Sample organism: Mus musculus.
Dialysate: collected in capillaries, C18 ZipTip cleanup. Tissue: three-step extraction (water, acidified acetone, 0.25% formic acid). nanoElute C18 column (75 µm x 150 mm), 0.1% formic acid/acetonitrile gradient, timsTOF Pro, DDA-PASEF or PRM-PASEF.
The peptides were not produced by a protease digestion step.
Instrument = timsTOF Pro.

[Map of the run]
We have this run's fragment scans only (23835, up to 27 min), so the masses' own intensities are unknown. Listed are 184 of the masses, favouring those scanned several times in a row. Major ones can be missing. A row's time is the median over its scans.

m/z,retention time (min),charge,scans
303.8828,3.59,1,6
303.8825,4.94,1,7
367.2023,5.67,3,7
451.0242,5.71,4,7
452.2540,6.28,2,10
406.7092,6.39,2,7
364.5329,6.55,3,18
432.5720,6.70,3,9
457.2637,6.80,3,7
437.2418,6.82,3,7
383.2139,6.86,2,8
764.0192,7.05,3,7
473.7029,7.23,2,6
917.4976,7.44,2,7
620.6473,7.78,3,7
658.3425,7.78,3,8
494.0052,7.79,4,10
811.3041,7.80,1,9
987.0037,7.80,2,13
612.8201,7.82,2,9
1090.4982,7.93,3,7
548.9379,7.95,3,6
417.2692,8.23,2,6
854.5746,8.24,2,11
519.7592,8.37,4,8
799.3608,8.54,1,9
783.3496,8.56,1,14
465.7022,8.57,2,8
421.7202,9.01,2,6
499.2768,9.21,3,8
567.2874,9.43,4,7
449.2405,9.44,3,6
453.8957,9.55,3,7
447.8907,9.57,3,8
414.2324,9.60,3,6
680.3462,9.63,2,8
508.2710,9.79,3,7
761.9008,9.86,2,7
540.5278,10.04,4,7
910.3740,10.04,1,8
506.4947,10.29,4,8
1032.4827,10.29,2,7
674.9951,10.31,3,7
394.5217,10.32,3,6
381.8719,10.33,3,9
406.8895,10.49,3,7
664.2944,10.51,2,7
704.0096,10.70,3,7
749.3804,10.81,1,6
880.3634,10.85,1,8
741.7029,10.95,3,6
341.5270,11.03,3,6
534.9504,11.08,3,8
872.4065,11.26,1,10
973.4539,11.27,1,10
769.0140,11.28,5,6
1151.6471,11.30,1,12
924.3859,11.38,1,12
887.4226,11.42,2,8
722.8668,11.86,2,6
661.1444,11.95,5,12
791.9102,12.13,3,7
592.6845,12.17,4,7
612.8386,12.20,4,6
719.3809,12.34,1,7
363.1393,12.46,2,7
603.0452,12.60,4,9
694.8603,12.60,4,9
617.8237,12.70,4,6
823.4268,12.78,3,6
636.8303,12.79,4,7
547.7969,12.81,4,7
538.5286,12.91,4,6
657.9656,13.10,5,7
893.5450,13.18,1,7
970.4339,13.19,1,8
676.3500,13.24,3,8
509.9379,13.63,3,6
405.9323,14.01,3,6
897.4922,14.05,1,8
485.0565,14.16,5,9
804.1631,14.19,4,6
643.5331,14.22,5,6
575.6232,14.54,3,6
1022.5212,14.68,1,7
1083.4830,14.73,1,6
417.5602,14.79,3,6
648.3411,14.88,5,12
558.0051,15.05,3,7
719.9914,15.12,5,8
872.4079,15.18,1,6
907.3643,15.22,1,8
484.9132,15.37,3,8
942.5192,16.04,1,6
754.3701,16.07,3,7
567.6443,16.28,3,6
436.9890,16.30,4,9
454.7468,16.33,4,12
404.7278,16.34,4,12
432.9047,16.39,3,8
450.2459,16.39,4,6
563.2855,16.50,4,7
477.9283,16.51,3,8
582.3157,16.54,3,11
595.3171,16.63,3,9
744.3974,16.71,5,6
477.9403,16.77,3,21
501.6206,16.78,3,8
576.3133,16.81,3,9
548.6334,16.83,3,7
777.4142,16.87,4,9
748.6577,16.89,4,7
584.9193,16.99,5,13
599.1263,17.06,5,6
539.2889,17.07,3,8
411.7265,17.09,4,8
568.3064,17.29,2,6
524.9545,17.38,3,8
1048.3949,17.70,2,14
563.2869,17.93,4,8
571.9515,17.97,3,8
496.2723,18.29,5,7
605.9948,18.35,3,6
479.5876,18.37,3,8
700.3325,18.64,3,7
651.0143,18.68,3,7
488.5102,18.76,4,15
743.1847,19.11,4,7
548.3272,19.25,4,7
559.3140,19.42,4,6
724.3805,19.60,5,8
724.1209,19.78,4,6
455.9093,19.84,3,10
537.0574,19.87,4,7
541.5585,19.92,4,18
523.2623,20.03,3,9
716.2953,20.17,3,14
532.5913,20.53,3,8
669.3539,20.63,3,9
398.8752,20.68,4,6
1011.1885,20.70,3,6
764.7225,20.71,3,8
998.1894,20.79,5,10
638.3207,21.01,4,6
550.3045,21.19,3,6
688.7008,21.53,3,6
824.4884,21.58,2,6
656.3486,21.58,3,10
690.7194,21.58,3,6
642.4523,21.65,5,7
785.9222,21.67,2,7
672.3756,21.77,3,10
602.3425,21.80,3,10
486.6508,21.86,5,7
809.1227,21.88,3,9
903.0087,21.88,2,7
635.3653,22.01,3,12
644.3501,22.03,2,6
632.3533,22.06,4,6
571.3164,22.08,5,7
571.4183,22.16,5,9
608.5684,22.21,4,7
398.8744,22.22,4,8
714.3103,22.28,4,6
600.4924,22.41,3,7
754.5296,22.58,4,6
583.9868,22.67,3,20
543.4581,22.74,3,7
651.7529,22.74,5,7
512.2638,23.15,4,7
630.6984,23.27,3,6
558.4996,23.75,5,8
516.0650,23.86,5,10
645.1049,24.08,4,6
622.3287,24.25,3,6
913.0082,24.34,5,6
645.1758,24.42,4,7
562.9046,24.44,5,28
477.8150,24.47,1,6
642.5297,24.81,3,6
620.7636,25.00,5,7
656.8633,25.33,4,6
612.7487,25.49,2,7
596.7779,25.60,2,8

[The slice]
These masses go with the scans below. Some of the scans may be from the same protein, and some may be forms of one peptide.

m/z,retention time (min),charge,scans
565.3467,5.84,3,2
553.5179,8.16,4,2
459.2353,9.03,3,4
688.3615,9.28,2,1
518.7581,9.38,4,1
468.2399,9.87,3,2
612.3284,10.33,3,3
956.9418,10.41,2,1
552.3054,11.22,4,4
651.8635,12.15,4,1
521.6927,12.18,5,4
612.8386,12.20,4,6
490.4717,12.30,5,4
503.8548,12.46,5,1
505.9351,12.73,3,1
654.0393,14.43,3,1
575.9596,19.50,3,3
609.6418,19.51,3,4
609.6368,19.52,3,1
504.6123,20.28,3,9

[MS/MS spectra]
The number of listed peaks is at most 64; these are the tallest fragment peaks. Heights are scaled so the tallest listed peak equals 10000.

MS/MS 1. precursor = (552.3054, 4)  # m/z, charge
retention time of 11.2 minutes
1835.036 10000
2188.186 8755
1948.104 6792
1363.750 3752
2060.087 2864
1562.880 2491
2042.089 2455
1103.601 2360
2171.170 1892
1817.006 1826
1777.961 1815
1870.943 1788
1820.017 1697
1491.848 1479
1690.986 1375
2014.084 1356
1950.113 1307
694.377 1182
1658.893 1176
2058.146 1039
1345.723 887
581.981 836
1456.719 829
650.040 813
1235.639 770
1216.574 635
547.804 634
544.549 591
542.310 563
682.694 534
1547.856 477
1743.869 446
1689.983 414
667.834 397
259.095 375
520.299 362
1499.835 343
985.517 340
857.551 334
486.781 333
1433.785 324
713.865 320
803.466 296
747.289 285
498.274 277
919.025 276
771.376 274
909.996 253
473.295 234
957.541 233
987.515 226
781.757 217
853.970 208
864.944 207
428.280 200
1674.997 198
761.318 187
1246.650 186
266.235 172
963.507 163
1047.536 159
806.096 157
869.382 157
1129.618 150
Putative peptide: EELGSKAKFAGRSFRNPLAK
Assignment confidence: 0.90
Fragment ions:
259.095: b2
428.280: y4
547.804: precursor-18^4+
650.040: y18^3+
1103.601: precursor^2+
1345.723: y12-18
1363.750: y12
1491.848: y13
1562.880: y14
1690.986: y15
1817.006: y17-18
1835.036: y17
1948.104: y18
2042.089: b19-18
2060.087: b19

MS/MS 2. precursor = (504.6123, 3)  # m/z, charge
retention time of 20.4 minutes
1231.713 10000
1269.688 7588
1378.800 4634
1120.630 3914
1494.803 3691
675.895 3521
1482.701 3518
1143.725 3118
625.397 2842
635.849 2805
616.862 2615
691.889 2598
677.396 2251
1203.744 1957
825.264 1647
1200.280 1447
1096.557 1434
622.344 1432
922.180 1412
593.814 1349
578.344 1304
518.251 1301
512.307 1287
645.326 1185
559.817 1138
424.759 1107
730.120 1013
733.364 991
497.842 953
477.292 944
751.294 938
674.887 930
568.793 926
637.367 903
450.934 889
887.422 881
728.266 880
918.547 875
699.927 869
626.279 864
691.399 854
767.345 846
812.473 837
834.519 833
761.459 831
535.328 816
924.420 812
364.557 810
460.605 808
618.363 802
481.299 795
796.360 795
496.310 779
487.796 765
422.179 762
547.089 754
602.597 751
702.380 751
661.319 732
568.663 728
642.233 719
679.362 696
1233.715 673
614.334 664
Putative peptide: [+42.0106]-SILRIHAREIFD
Assignment confidence: 0.99
Fragment ions:
512.307: b4
559.817: b9^2+
625.397: b5
661.319: y5-18
691.889: y11^2+
887.422: y7
1231.713: b10
1269.688: y10

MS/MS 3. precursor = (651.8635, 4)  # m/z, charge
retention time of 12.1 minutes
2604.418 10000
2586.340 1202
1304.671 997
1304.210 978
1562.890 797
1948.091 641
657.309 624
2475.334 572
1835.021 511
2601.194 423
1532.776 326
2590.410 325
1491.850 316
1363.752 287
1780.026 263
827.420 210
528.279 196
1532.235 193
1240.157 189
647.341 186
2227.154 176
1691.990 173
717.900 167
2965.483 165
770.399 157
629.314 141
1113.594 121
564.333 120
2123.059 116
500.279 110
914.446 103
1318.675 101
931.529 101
Relative to scan 1, this peptide measures about 398.23 Da heavier. Shared peaks include that scan's y12, y13, y14, y17 and y18.
Putative peptide: RIEEELGSKAKFAGRSFRNPLAK
Assignment confidence: 0.90
Fragment ions:
500.279: a4
528.279: b4
564.333: y15^3+
657.309: b5
770.399: b6
827.420: b7
914.446: b8
1113.594: b10
1363.752: y12
1491.850: y13
1562.890: y14
1835.021: y17
1948.091: y18
2604.418: precursor

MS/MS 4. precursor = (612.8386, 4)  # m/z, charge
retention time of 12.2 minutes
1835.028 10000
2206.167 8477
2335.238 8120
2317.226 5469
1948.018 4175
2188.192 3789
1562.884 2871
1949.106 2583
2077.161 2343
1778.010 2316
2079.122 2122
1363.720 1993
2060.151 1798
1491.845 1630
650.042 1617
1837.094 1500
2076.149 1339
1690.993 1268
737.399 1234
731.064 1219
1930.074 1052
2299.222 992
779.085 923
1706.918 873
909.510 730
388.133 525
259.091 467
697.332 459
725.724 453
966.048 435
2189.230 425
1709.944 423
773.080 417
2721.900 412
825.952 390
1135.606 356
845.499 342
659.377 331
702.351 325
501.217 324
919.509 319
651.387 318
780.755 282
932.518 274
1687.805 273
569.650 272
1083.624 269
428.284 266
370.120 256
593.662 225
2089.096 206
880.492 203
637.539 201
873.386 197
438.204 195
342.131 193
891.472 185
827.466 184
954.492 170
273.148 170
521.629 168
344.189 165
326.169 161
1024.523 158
Relative to scan 3, this peptide measures about 156.10 Da lighter. Recurring here: that scan's y13, y14 and y17. Shifted by that mass: scan 3's b5 to 501.217 (b4 here).
Putative peptide: IEEELGSKAKFAGRSFRNPLAK
Assignment confidence: 0.99
Fragment ions:
259.091: internal EE
344.189: internal GSKA
370.120: internal EEE-18
388.133: internal EEE
428.284: y4
501.217: b4
521.629: y14^3+
650.042: y18^3+
779.085: y21^3+
845.499: y7
909.510: y17-17^2+
932.518: y8
966.048: y18-17^2+
1491.845: y13
1562.884: y14
1778.010: y16
1835.028: y17
2077.161: y19
2188.192: y20-18
2317.226: y21-18
2335.238: y21

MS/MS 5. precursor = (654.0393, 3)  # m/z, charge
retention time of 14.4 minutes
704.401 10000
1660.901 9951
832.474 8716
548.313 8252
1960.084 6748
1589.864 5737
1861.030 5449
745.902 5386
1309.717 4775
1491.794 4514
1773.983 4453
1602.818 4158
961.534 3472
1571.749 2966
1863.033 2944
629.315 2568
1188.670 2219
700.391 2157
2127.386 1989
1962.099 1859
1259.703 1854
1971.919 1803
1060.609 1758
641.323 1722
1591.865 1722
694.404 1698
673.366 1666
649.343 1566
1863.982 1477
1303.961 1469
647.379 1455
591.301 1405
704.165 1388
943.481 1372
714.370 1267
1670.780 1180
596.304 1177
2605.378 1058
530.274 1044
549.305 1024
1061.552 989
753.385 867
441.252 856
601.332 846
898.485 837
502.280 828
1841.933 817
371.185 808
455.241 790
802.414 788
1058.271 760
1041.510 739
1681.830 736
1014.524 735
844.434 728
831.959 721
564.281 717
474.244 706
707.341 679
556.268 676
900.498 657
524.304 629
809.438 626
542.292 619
Putative peptide: VSLAVCKAGAVEKGVPLYR
Assignment confidence: 0.99
Fragment ions:
548.313: y4
647.379: y5
694.404: y13^2+
704.401: y6
745.902: y14^2+
900.498: b10
961.534: y8
1060.609: y9
1188.670: y11
1259.703: y12
1589.864: y15
1660.901: y16
1773.983: y17
1861.030: y18
1960.084: precursor

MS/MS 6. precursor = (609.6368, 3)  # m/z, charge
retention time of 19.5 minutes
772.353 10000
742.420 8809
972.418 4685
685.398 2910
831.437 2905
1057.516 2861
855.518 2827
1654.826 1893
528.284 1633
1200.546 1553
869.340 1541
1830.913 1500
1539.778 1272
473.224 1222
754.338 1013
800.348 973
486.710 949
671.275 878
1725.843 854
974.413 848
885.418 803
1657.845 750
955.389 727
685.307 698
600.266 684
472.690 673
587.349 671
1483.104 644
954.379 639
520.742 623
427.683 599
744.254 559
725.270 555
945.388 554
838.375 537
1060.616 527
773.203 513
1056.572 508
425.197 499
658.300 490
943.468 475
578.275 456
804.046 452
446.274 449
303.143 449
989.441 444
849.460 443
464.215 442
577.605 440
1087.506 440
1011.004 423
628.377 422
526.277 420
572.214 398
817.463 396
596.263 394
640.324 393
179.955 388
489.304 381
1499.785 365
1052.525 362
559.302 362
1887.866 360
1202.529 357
Putative peptide: TADDRVNPCIGGVILFH
Assignment confidence: 0.90
Fragment ions:
303.143: y2
486.710: b9^2+
528.284: y10^2+
628.377: y5
685.398: y6
742.420: y7
754.338: b7-18
772.353: b7
955.389: b9-17
972.418: b9
1654.826: y15

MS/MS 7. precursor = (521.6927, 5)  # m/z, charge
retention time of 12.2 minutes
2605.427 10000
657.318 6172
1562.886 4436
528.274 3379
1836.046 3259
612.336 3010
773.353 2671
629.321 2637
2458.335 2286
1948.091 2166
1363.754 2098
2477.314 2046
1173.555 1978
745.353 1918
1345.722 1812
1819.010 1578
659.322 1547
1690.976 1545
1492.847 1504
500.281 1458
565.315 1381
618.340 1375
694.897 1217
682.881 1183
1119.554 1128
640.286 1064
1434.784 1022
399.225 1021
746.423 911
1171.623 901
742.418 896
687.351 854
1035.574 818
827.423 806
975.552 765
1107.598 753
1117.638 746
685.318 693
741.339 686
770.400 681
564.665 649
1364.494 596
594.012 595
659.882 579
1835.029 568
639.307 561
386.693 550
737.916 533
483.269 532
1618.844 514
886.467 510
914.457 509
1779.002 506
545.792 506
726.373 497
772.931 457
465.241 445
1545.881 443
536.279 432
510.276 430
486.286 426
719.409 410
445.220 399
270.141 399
Same neutral mass as scan 3, at another charge and at about the same time. The peaks in common include that scan's b4, b5, b6, b7, b8, y12, y14 and y17.
Putative peptide: RIEEELGSKAKFAGRSFRNPLAK
Assignment confidence: 0.90
Fragment ions:
500.281: a4
528.274: b4
612.336: b11-18^2+
629.321: a5
639.307: b5-18
640.286: b5-17
657.318: b5
737.916: y13-17^2+
746.423: y13^2+
770.400: b6
827.423: b7
914.457: b8
1363.754: y12
1562.886: y14
1690.976: y15
1835.029: y17
2458.335: b22

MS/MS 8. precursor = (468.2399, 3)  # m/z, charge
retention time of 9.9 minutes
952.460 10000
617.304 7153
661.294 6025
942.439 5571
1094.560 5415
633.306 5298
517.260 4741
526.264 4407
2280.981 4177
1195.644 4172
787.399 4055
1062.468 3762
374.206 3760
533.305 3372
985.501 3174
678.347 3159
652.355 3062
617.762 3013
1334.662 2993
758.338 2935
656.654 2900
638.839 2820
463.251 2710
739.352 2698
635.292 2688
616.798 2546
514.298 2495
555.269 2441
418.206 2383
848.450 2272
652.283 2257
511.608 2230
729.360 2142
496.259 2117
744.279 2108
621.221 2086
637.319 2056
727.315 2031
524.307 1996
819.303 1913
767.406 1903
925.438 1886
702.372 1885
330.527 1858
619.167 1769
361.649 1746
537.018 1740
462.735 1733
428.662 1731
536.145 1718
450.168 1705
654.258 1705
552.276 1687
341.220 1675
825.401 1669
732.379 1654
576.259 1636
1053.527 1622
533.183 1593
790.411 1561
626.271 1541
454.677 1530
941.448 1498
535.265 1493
Putative peptide: AVYKALSDHHVY
Assignment confidence: 0.90
Fragment ions:
418.206: y3
526.264: y9-18^2+
533.305: b5
535.265: y9^2+
555.269: y4
616.798: y10^2+
652.283: y5-18
848.450: b8
941.448: y8
985.501: b9

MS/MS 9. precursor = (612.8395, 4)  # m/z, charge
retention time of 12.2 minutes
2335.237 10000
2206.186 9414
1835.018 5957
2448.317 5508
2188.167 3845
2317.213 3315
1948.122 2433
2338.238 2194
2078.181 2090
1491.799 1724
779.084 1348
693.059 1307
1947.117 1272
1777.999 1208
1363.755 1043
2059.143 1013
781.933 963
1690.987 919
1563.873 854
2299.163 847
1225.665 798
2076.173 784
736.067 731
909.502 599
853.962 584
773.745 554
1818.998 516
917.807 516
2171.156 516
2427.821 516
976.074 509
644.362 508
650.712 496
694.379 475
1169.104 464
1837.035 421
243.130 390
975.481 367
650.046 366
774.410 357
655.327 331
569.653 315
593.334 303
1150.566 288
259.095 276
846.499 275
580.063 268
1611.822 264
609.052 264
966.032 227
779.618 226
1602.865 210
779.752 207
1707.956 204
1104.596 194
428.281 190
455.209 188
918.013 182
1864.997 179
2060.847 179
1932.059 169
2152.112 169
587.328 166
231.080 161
Same precursor as scan 4 and at about the same time. Recurring here: that scan's y4, y16, y17, y18^3+, y21 and y21^3+.
Putative peptide: IEEELGSKAKFAGRSFRNPLAK
Assignment confidence: 0.90
Fragment ions:
243.130: b2
428.281: y4
593.334: y16^3+
650.046: y18^3+
693.059: y19^3+
736.067: y20^3+
779.084: y21^3+
781.933: y14^2+
909.502: y17-17^2+
918.013: y17^2+
966.032: y18-17^2+
1363.755: y12
1690.987: y15
1777.999: y16
1835.018: y17
1948.122: y18
2059.143: y19-18
2188.167: y20-18
2206.186: y20
2317.213: y21-18
2335.237: y21
2448.317: precursor

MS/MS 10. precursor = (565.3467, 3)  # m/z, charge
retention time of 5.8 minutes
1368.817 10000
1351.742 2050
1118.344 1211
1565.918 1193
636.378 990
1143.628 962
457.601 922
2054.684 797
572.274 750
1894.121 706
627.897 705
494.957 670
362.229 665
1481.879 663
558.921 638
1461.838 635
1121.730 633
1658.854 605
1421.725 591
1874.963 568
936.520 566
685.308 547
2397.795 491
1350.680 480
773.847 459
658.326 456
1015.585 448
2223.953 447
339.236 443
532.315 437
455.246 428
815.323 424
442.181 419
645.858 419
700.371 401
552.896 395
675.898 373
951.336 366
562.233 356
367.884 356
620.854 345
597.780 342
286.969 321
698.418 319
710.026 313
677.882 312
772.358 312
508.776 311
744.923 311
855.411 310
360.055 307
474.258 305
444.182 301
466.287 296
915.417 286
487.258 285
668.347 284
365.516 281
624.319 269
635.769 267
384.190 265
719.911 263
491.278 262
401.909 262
Putative peptide: VLLPKKTESHKAKSK
Assignment confidence: 0.90
Fragment ions:
339.236: internal LPK
636.378: y11^2+
675.898: y12-18^2+
698.418: y6
1143.628: y10
1368.817: y12
1481.879: y13

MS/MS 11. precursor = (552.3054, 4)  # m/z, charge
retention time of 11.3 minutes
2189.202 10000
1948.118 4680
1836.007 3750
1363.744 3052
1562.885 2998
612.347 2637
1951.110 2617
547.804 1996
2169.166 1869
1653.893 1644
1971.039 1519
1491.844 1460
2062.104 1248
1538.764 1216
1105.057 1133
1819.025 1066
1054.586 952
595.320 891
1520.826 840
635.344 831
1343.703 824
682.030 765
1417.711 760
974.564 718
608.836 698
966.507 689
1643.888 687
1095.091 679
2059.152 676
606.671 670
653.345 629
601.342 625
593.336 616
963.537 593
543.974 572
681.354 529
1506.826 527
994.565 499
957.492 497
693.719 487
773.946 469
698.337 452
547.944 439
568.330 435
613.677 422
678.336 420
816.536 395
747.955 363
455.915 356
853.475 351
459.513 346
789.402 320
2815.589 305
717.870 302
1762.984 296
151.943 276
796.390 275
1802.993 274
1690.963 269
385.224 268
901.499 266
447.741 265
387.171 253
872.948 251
The same precursor as scan 1 and at about the same time. Shared peaks include scan 1's y12, y13, y14, y15 and y18.
Putative peptide: EELGSKAKFAGRSFRNPLAK
Assignment confidence: 0.90
Fragment ions:
459.513: y17^4+
547.804: precursor-18^4+
593.336: y16^3+
608.836: y11^2+
612.347: y17^3+
681.354: b13^2+
698.337: b7-17
974.564: y18^2+
1343.703: b13-18
1363.744: y12
1491.844: y13
1562.885: y14
1690.963: y15
1948.118: y18
1971.039: b18-18
2059.152: y19-18

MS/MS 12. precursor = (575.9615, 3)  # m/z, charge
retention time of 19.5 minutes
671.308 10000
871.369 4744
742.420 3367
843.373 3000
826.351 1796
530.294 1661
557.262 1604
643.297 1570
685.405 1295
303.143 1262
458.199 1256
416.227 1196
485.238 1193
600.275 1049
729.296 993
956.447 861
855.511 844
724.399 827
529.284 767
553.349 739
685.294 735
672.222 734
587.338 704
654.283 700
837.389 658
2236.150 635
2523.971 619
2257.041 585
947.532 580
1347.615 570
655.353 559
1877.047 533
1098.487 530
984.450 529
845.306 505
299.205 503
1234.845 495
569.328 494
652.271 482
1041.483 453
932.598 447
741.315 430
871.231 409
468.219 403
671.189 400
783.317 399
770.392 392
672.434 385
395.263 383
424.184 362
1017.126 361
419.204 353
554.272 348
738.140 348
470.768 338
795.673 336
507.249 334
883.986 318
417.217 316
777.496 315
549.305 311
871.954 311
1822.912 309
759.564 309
Relative to scan 6, this peptide measures about 101.03 Da lighter. Shared peaks include scan 6's y2, y6 and y7.
Putative peptide: ADDRVNPCIGGVILFH
Assignment confidence: 0.99
Fragment ions:
303.143: y2
416.227: y3
458.199: b4
557.262: b5
654.283: b6-17
671.308: b6
685.405: y6
742.420: y7
843.373: a8
855.511: y8
871.369: b8
984.450: b9
1041.483: b10
1098.487: b11

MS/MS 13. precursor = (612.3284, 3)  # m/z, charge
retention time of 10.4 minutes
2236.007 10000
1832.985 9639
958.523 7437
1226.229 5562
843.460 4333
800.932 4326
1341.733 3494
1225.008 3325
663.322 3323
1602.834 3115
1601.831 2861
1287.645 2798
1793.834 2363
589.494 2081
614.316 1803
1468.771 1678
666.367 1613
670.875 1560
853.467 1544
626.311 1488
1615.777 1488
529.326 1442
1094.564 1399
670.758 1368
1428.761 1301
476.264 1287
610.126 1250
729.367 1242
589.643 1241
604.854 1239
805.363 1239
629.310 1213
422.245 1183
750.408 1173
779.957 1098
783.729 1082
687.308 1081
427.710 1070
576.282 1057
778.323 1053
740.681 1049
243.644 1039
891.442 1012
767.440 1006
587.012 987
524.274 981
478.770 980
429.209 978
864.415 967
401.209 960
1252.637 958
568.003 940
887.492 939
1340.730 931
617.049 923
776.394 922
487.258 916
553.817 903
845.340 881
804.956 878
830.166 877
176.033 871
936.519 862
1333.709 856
Putative peptide: PHPYPALTPEQKKELS
Assignment confidence: 0.90
Fragment ions:
476.264: y4
663.322: b6
670.875: y12^2+
776.394: b7
800.932: y14^2+
843.460: y7-18
958.523: y8
1340.730: y12

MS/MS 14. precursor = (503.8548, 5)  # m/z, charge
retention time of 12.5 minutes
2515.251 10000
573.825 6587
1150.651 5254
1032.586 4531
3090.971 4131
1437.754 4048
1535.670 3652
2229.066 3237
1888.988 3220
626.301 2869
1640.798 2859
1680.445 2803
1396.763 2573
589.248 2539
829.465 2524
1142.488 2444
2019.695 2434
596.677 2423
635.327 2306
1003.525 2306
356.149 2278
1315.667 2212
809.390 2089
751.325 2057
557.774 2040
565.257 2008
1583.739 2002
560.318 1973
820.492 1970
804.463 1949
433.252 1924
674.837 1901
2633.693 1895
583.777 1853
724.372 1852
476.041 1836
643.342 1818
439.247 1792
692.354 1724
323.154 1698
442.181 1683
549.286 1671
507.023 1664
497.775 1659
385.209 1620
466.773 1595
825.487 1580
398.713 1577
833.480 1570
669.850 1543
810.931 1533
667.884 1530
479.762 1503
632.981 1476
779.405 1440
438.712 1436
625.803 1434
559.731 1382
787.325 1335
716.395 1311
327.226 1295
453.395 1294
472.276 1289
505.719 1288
Putative peptide: ERCAQYKKDGADFAKWRCVLK
Assignment confidence: 0.75
Fragment ions:
442.181: b4-18
466.773: y7^2+
625.803: b11^2+
643.342: y16^3+
751.325: b6
804.463: y6
1150.651: y9
1583.739: b14

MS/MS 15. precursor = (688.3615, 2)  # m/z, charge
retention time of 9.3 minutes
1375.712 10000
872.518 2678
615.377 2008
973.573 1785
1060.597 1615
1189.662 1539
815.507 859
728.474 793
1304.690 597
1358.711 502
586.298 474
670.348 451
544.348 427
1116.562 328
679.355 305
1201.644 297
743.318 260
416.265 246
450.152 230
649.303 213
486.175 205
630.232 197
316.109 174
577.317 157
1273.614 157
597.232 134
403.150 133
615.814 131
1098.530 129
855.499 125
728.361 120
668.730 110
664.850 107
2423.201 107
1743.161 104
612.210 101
Putative peptide: ADESTGSIAKRLQ
Assignment confidence: 0.99
Fragment ions:
316.109: b3
403.150: b4
416.265: y3
486.175: b5-18
544.348: y4
630.232: b7-18
679.355: precursor-18^2+
728.474: y6
743.318: b8-18
815.507: y7
855.499: y8-17
872.518: y8
973.573: y9
1060.597: y10
1116.562: b11
1189.662: y11
1304.690: y12
1375.712: precursor

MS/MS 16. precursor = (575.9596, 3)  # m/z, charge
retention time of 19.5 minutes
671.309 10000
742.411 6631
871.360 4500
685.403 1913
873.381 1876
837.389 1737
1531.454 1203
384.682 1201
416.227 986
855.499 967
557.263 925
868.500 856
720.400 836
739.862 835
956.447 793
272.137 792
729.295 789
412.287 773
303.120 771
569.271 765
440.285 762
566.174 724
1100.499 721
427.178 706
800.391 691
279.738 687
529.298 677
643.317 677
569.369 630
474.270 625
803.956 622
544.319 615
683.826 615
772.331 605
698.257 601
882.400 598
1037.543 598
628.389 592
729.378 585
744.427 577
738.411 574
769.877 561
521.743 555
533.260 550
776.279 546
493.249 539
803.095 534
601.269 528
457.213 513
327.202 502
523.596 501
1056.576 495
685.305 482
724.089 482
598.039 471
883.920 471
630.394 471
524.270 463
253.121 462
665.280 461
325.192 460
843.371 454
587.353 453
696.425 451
The same precursor as scan 12 and at about the same time. The peaks in common include that scan's b5, b6, b8, y3, y6, y7 and y8.
Putative peptide: ADDRVNPCIGGVILFH
Assignment confidence: 0.99
Fragment ions:
327.202: internal IGGV
384.682: b7^2+
416.227: y3
427.178: b8-18^2+
557.263: b5
628.389: y5
671.309: b6
685.403: y6
742.411: y7
843.371: a8
855.499: y8
871.360: b8

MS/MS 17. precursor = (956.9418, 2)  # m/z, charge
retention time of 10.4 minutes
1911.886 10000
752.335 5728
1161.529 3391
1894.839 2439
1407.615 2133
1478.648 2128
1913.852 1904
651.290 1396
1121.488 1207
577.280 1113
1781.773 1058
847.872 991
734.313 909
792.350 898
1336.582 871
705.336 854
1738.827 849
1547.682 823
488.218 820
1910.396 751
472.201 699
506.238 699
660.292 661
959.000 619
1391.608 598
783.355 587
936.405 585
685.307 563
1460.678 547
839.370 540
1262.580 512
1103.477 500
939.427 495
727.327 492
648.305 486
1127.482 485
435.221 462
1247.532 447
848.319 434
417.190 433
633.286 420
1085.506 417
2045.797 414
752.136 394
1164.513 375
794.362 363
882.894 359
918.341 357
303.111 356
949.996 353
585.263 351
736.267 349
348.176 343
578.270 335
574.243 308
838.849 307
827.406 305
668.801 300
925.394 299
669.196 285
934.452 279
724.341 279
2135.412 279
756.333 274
Putative peptide: ACQGKYTPSGQSGAAASESL
Assignment confidence: 0.99
Fragment ions:
303.111: b3
348.176: y3
417.190: y4-18
488.218: b10-18^2+
506.238: y5
577.280: y6
633.286: b13^2+
651.290: b6
660.292: b14-17^2+
668.801: b14^2+
705.336: y8
724.341: a7
752.335: b7
783.355: b17^2+
839.370: b18-17^2+
847.872: b18^2+
1103.477: b11-18
1121.488: b11
1161.529: y13
1247.532: b13-18
1262.580: y14
1336.582: b14
1407.615: b15
1460.678: b16-18
1478.648: b16
1547.682: b17-18
1738.827: y18
1781.773: b19

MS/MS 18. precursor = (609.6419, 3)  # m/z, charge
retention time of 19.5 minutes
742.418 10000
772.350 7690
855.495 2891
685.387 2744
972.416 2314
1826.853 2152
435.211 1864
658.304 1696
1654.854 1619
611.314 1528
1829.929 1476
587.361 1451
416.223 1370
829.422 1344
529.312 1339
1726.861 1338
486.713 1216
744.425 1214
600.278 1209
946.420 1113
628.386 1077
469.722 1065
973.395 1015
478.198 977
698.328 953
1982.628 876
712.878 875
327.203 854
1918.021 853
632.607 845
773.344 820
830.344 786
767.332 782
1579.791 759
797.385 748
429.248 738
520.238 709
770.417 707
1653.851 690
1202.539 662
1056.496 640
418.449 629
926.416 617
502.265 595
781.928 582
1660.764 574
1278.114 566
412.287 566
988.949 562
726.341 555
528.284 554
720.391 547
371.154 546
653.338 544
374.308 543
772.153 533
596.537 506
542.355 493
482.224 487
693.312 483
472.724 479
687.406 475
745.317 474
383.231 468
Same precursor as scan 6 and at about the same time. The peaks in common include scan 6's b7, b9, b9^2+, y5, y7, y10^2+ and y15.
Putative peptide: TADDRVNPCIGGVILFH
Assignment confidence: 0.99
Fragment ions:
327.203: internal IGGV
416.223: y3
435.211: b8^2+
478.198: b9-17^2+
486.713: b9^2+
528.284: y10^2+
529.312: y4
600.278: b12^2+
628.386: y5
658.304: b6
742.418: y7
770.417: y14^2+
772.350: b7
855.495: y8
972.416: b9
1653.851: b16-18
1654.854: y15

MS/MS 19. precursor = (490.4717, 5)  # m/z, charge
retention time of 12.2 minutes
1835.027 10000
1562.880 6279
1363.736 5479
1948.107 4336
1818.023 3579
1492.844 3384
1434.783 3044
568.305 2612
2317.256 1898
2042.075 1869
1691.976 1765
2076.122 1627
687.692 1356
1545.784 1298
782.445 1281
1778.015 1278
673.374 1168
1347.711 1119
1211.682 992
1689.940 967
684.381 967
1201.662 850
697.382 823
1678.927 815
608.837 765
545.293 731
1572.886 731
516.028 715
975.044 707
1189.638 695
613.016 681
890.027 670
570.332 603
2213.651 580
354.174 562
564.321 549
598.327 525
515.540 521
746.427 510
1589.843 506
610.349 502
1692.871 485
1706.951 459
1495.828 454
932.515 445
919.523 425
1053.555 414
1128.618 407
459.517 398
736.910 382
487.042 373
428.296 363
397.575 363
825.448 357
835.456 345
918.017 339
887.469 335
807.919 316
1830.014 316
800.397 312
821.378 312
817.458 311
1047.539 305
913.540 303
Same neutral mass as scan 4, in a different charge state and at about the same time. Shared peaks include that scan's y8, y14, y16 and y17.
Putative peptide: IEEELGSKAKFAGRSFRNPLAK
Assignment confidence: 0.90
Fragment ions:
564.321: y10-18^2+
608.837: y11^2+
673.374: y12-18^2+
746.427: y13^2+
918.017: y17^2+
932.515: y8
1128.618: y10-17
1363.736: y12
1562.880: y14
1778.015: y16
1818.023: y17-17
1835.027: y17
1948.107: y18
2317.256: y21-18

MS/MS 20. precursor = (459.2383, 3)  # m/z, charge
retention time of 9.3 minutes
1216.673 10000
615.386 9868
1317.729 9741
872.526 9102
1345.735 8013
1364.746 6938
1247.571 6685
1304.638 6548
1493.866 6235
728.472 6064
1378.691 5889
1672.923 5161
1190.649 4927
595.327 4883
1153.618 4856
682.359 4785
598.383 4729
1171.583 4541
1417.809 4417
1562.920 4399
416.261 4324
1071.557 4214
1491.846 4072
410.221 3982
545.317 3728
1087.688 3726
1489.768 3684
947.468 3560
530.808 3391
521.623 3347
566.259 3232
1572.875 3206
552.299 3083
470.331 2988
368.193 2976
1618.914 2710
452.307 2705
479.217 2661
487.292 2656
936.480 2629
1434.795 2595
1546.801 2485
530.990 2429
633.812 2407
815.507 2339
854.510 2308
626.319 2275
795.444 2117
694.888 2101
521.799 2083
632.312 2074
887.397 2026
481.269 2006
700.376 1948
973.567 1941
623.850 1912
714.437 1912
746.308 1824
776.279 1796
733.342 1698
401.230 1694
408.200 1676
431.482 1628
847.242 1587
The same neutral mass as scan 15, in a different charge state and at about the same time. Shared peaks include scan 15's y3, y6, y7, y8 and y9.
Putative peptide: ADESTGSIAKRLQ
Assignment confidence: 0.90
Fragment ions:
416.261: y3
487.292: y9^2+
521.799: y10-18^2+
530.808: y10^2+
595.327: y11^2+
615.386: y5
728.472: y6
815.507: y7
854.510: y8-18
872.526: y8
973.567: y9

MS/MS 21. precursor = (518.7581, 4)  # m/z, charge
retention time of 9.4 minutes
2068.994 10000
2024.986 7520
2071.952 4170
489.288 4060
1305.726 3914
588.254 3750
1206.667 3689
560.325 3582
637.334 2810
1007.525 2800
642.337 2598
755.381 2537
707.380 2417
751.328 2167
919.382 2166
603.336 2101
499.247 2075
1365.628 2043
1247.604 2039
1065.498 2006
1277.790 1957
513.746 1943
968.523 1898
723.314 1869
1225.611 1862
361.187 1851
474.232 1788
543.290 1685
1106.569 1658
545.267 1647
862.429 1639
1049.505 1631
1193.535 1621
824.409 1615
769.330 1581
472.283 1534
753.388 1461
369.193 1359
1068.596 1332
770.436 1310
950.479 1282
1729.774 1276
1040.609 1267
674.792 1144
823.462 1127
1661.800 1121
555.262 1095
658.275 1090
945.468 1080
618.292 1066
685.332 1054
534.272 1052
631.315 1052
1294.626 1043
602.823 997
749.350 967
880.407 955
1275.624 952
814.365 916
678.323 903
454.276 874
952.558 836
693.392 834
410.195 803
Putative peptide: ERCAQYKKDGADFAKWR
Assignment confidence: 0.90
Fragment ions:
489.288: y3
560.325: y4
588.254: b5
674.792: b12-17^2+
751.328: b6
950.479: y8
1007.525: b8
1065.498: y9
1365.628: b12

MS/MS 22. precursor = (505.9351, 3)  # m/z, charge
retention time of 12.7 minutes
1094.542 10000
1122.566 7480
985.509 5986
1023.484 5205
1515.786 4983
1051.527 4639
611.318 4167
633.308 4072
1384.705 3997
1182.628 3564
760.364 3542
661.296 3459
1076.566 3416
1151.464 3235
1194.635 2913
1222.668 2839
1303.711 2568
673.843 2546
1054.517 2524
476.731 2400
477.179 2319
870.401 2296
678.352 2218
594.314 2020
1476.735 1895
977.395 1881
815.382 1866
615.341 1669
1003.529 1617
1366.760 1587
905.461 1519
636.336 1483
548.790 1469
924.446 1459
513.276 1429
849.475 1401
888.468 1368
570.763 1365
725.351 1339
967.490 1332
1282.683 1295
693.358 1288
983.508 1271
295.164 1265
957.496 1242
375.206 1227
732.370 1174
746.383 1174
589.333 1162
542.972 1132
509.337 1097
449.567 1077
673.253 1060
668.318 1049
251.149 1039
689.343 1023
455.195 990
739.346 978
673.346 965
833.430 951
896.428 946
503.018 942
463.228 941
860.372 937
Relative to scan 8, the neutral mass is about 113.09 Da heavier. The peaks in common include that scan's b9. Moved by the same mass, divided by the ion's charge: scan 8's y8 to 1054.517 (y9 here), y10^2+ to 673.346 (y11^2+ here).
Putative peptide: AVYKALSDHHVYL
Assignment confidence: 0.99
Fragment ions:
295.164: y2
477.179: internal SDHH
611.318: b11^2+
673.346: y11^2+
870.401: y7
967.490: b9-18
983.508: y8
985.509: b9
1054.517: y9
1122.566: b10
1182.628: y10
1384.705: b12
1515.786: precursor

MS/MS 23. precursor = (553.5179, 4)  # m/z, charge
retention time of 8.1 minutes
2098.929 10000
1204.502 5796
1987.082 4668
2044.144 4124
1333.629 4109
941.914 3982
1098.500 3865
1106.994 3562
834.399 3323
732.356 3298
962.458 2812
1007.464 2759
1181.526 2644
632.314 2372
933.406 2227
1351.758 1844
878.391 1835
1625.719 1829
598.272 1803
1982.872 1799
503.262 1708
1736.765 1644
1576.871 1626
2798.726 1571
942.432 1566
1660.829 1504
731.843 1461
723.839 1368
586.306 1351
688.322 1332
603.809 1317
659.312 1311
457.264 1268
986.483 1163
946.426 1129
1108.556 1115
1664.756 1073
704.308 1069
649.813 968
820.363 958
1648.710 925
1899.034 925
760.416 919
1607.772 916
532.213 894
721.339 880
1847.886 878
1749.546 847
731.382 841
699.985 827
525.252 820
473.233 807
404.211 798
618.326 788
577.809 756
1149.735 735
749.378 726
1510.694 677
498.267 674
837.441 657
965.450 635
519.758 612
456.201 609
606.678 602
Putative peptide: ISKQEYEEGGKQCVERKCP
Assignment confidence: 0.99
Fragment ions:
473.233: internal SKQE
586.306: b5
632.314: y5
699.985: y18^3+
731.382: y6
731.843: y13^2+
732.356: b6-17
749.378: b6
834.399: y7
933.406: y16-17^2+
941.914: y16^2+
962.458: y8
1007.464: b8
1333.629: y12
1625.719: y14
1736.765: y15-18
1847.886: b16-17

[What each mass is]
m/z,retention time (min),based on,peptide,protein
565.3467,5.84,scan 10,VLLPKKTESHKAKSK,H2ac20
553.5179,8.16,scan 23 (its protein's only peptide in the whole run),ISKQEYEEGGKQCVERKCP,Actl6a (or a close relative) (rests on one peptide)
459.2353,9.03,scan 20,ADESTGSIAKRLQ,Aldoa
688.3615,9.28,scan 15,ADESTGSIAKRLQ,Aldoa
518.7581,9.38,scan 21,ERCAQYKKDGADFAKWR,Aldoa (or a close relative)
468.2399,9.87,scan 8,AVYKALSDHHVY,Aldoa (or a close relative)
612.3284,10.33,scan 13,PHPYPALTPEQKKELS,Aldoa
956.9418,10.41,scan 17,ACQGKYTPSGQSGAAASESL,Aldoa
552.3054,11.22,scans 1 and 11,EELGSKAKFAGRSFRNPLAK,Eno1
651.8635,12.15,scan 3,RIEEELGSKAKFAGRSFRNPLAK,Eno1
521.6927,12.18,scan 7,RIEEELGSKAKFAGRSFRNPLAK,Eno1
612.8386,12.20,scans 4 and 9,IEEELGSKAKFAGRSFRNPLAK,Eno1
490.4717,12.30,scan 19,IEEELGSKAKFAGRSFRNPLAK,Eno1
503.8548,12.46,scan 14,ERCAQYKKDGADFAKWRCVLK (uncertain),"Aldoa (or a close relative), if the peptide is right"
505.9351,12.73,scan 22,AVYKALSDHHVYL,Aldoa (or a close relative)
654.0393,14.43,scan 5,VSLAVCKAGAVEKGVPLYR,Eno1
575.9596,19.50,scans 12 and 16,ADDRVNPCIGGVILFH,Aldoa
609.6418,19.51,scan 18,TADDRVNPCIGGVILFH,Aldoa
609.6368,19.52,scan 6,TADDRVNPCIGGVILFH,Aldoa
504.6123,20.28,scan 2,[+42.0106]-SILRIHAREIFD,Eno1

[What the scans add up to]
- Scans 1, 2, 3, 4, 5, 7, 9, 11 and 19: 5 peptides of Alpha-enolase (Eno1, P17182). These scans cover residues 2-13, 114-132 and 412-434 of its 434 residues.
- Scans 6, 8, 12, 13, 15, 16, 17, 18, 20, 21 and 22: 8 peptides of Fructose-bisphosphate aldolase A (Aldoa, P05064). These scans cover residues 2-17, 33-45, 65-81, 133-149, 212-224 and 338-357 of its 364 residues. 3 of the peptides could also come from a close relative. Scan 14 may belong here too.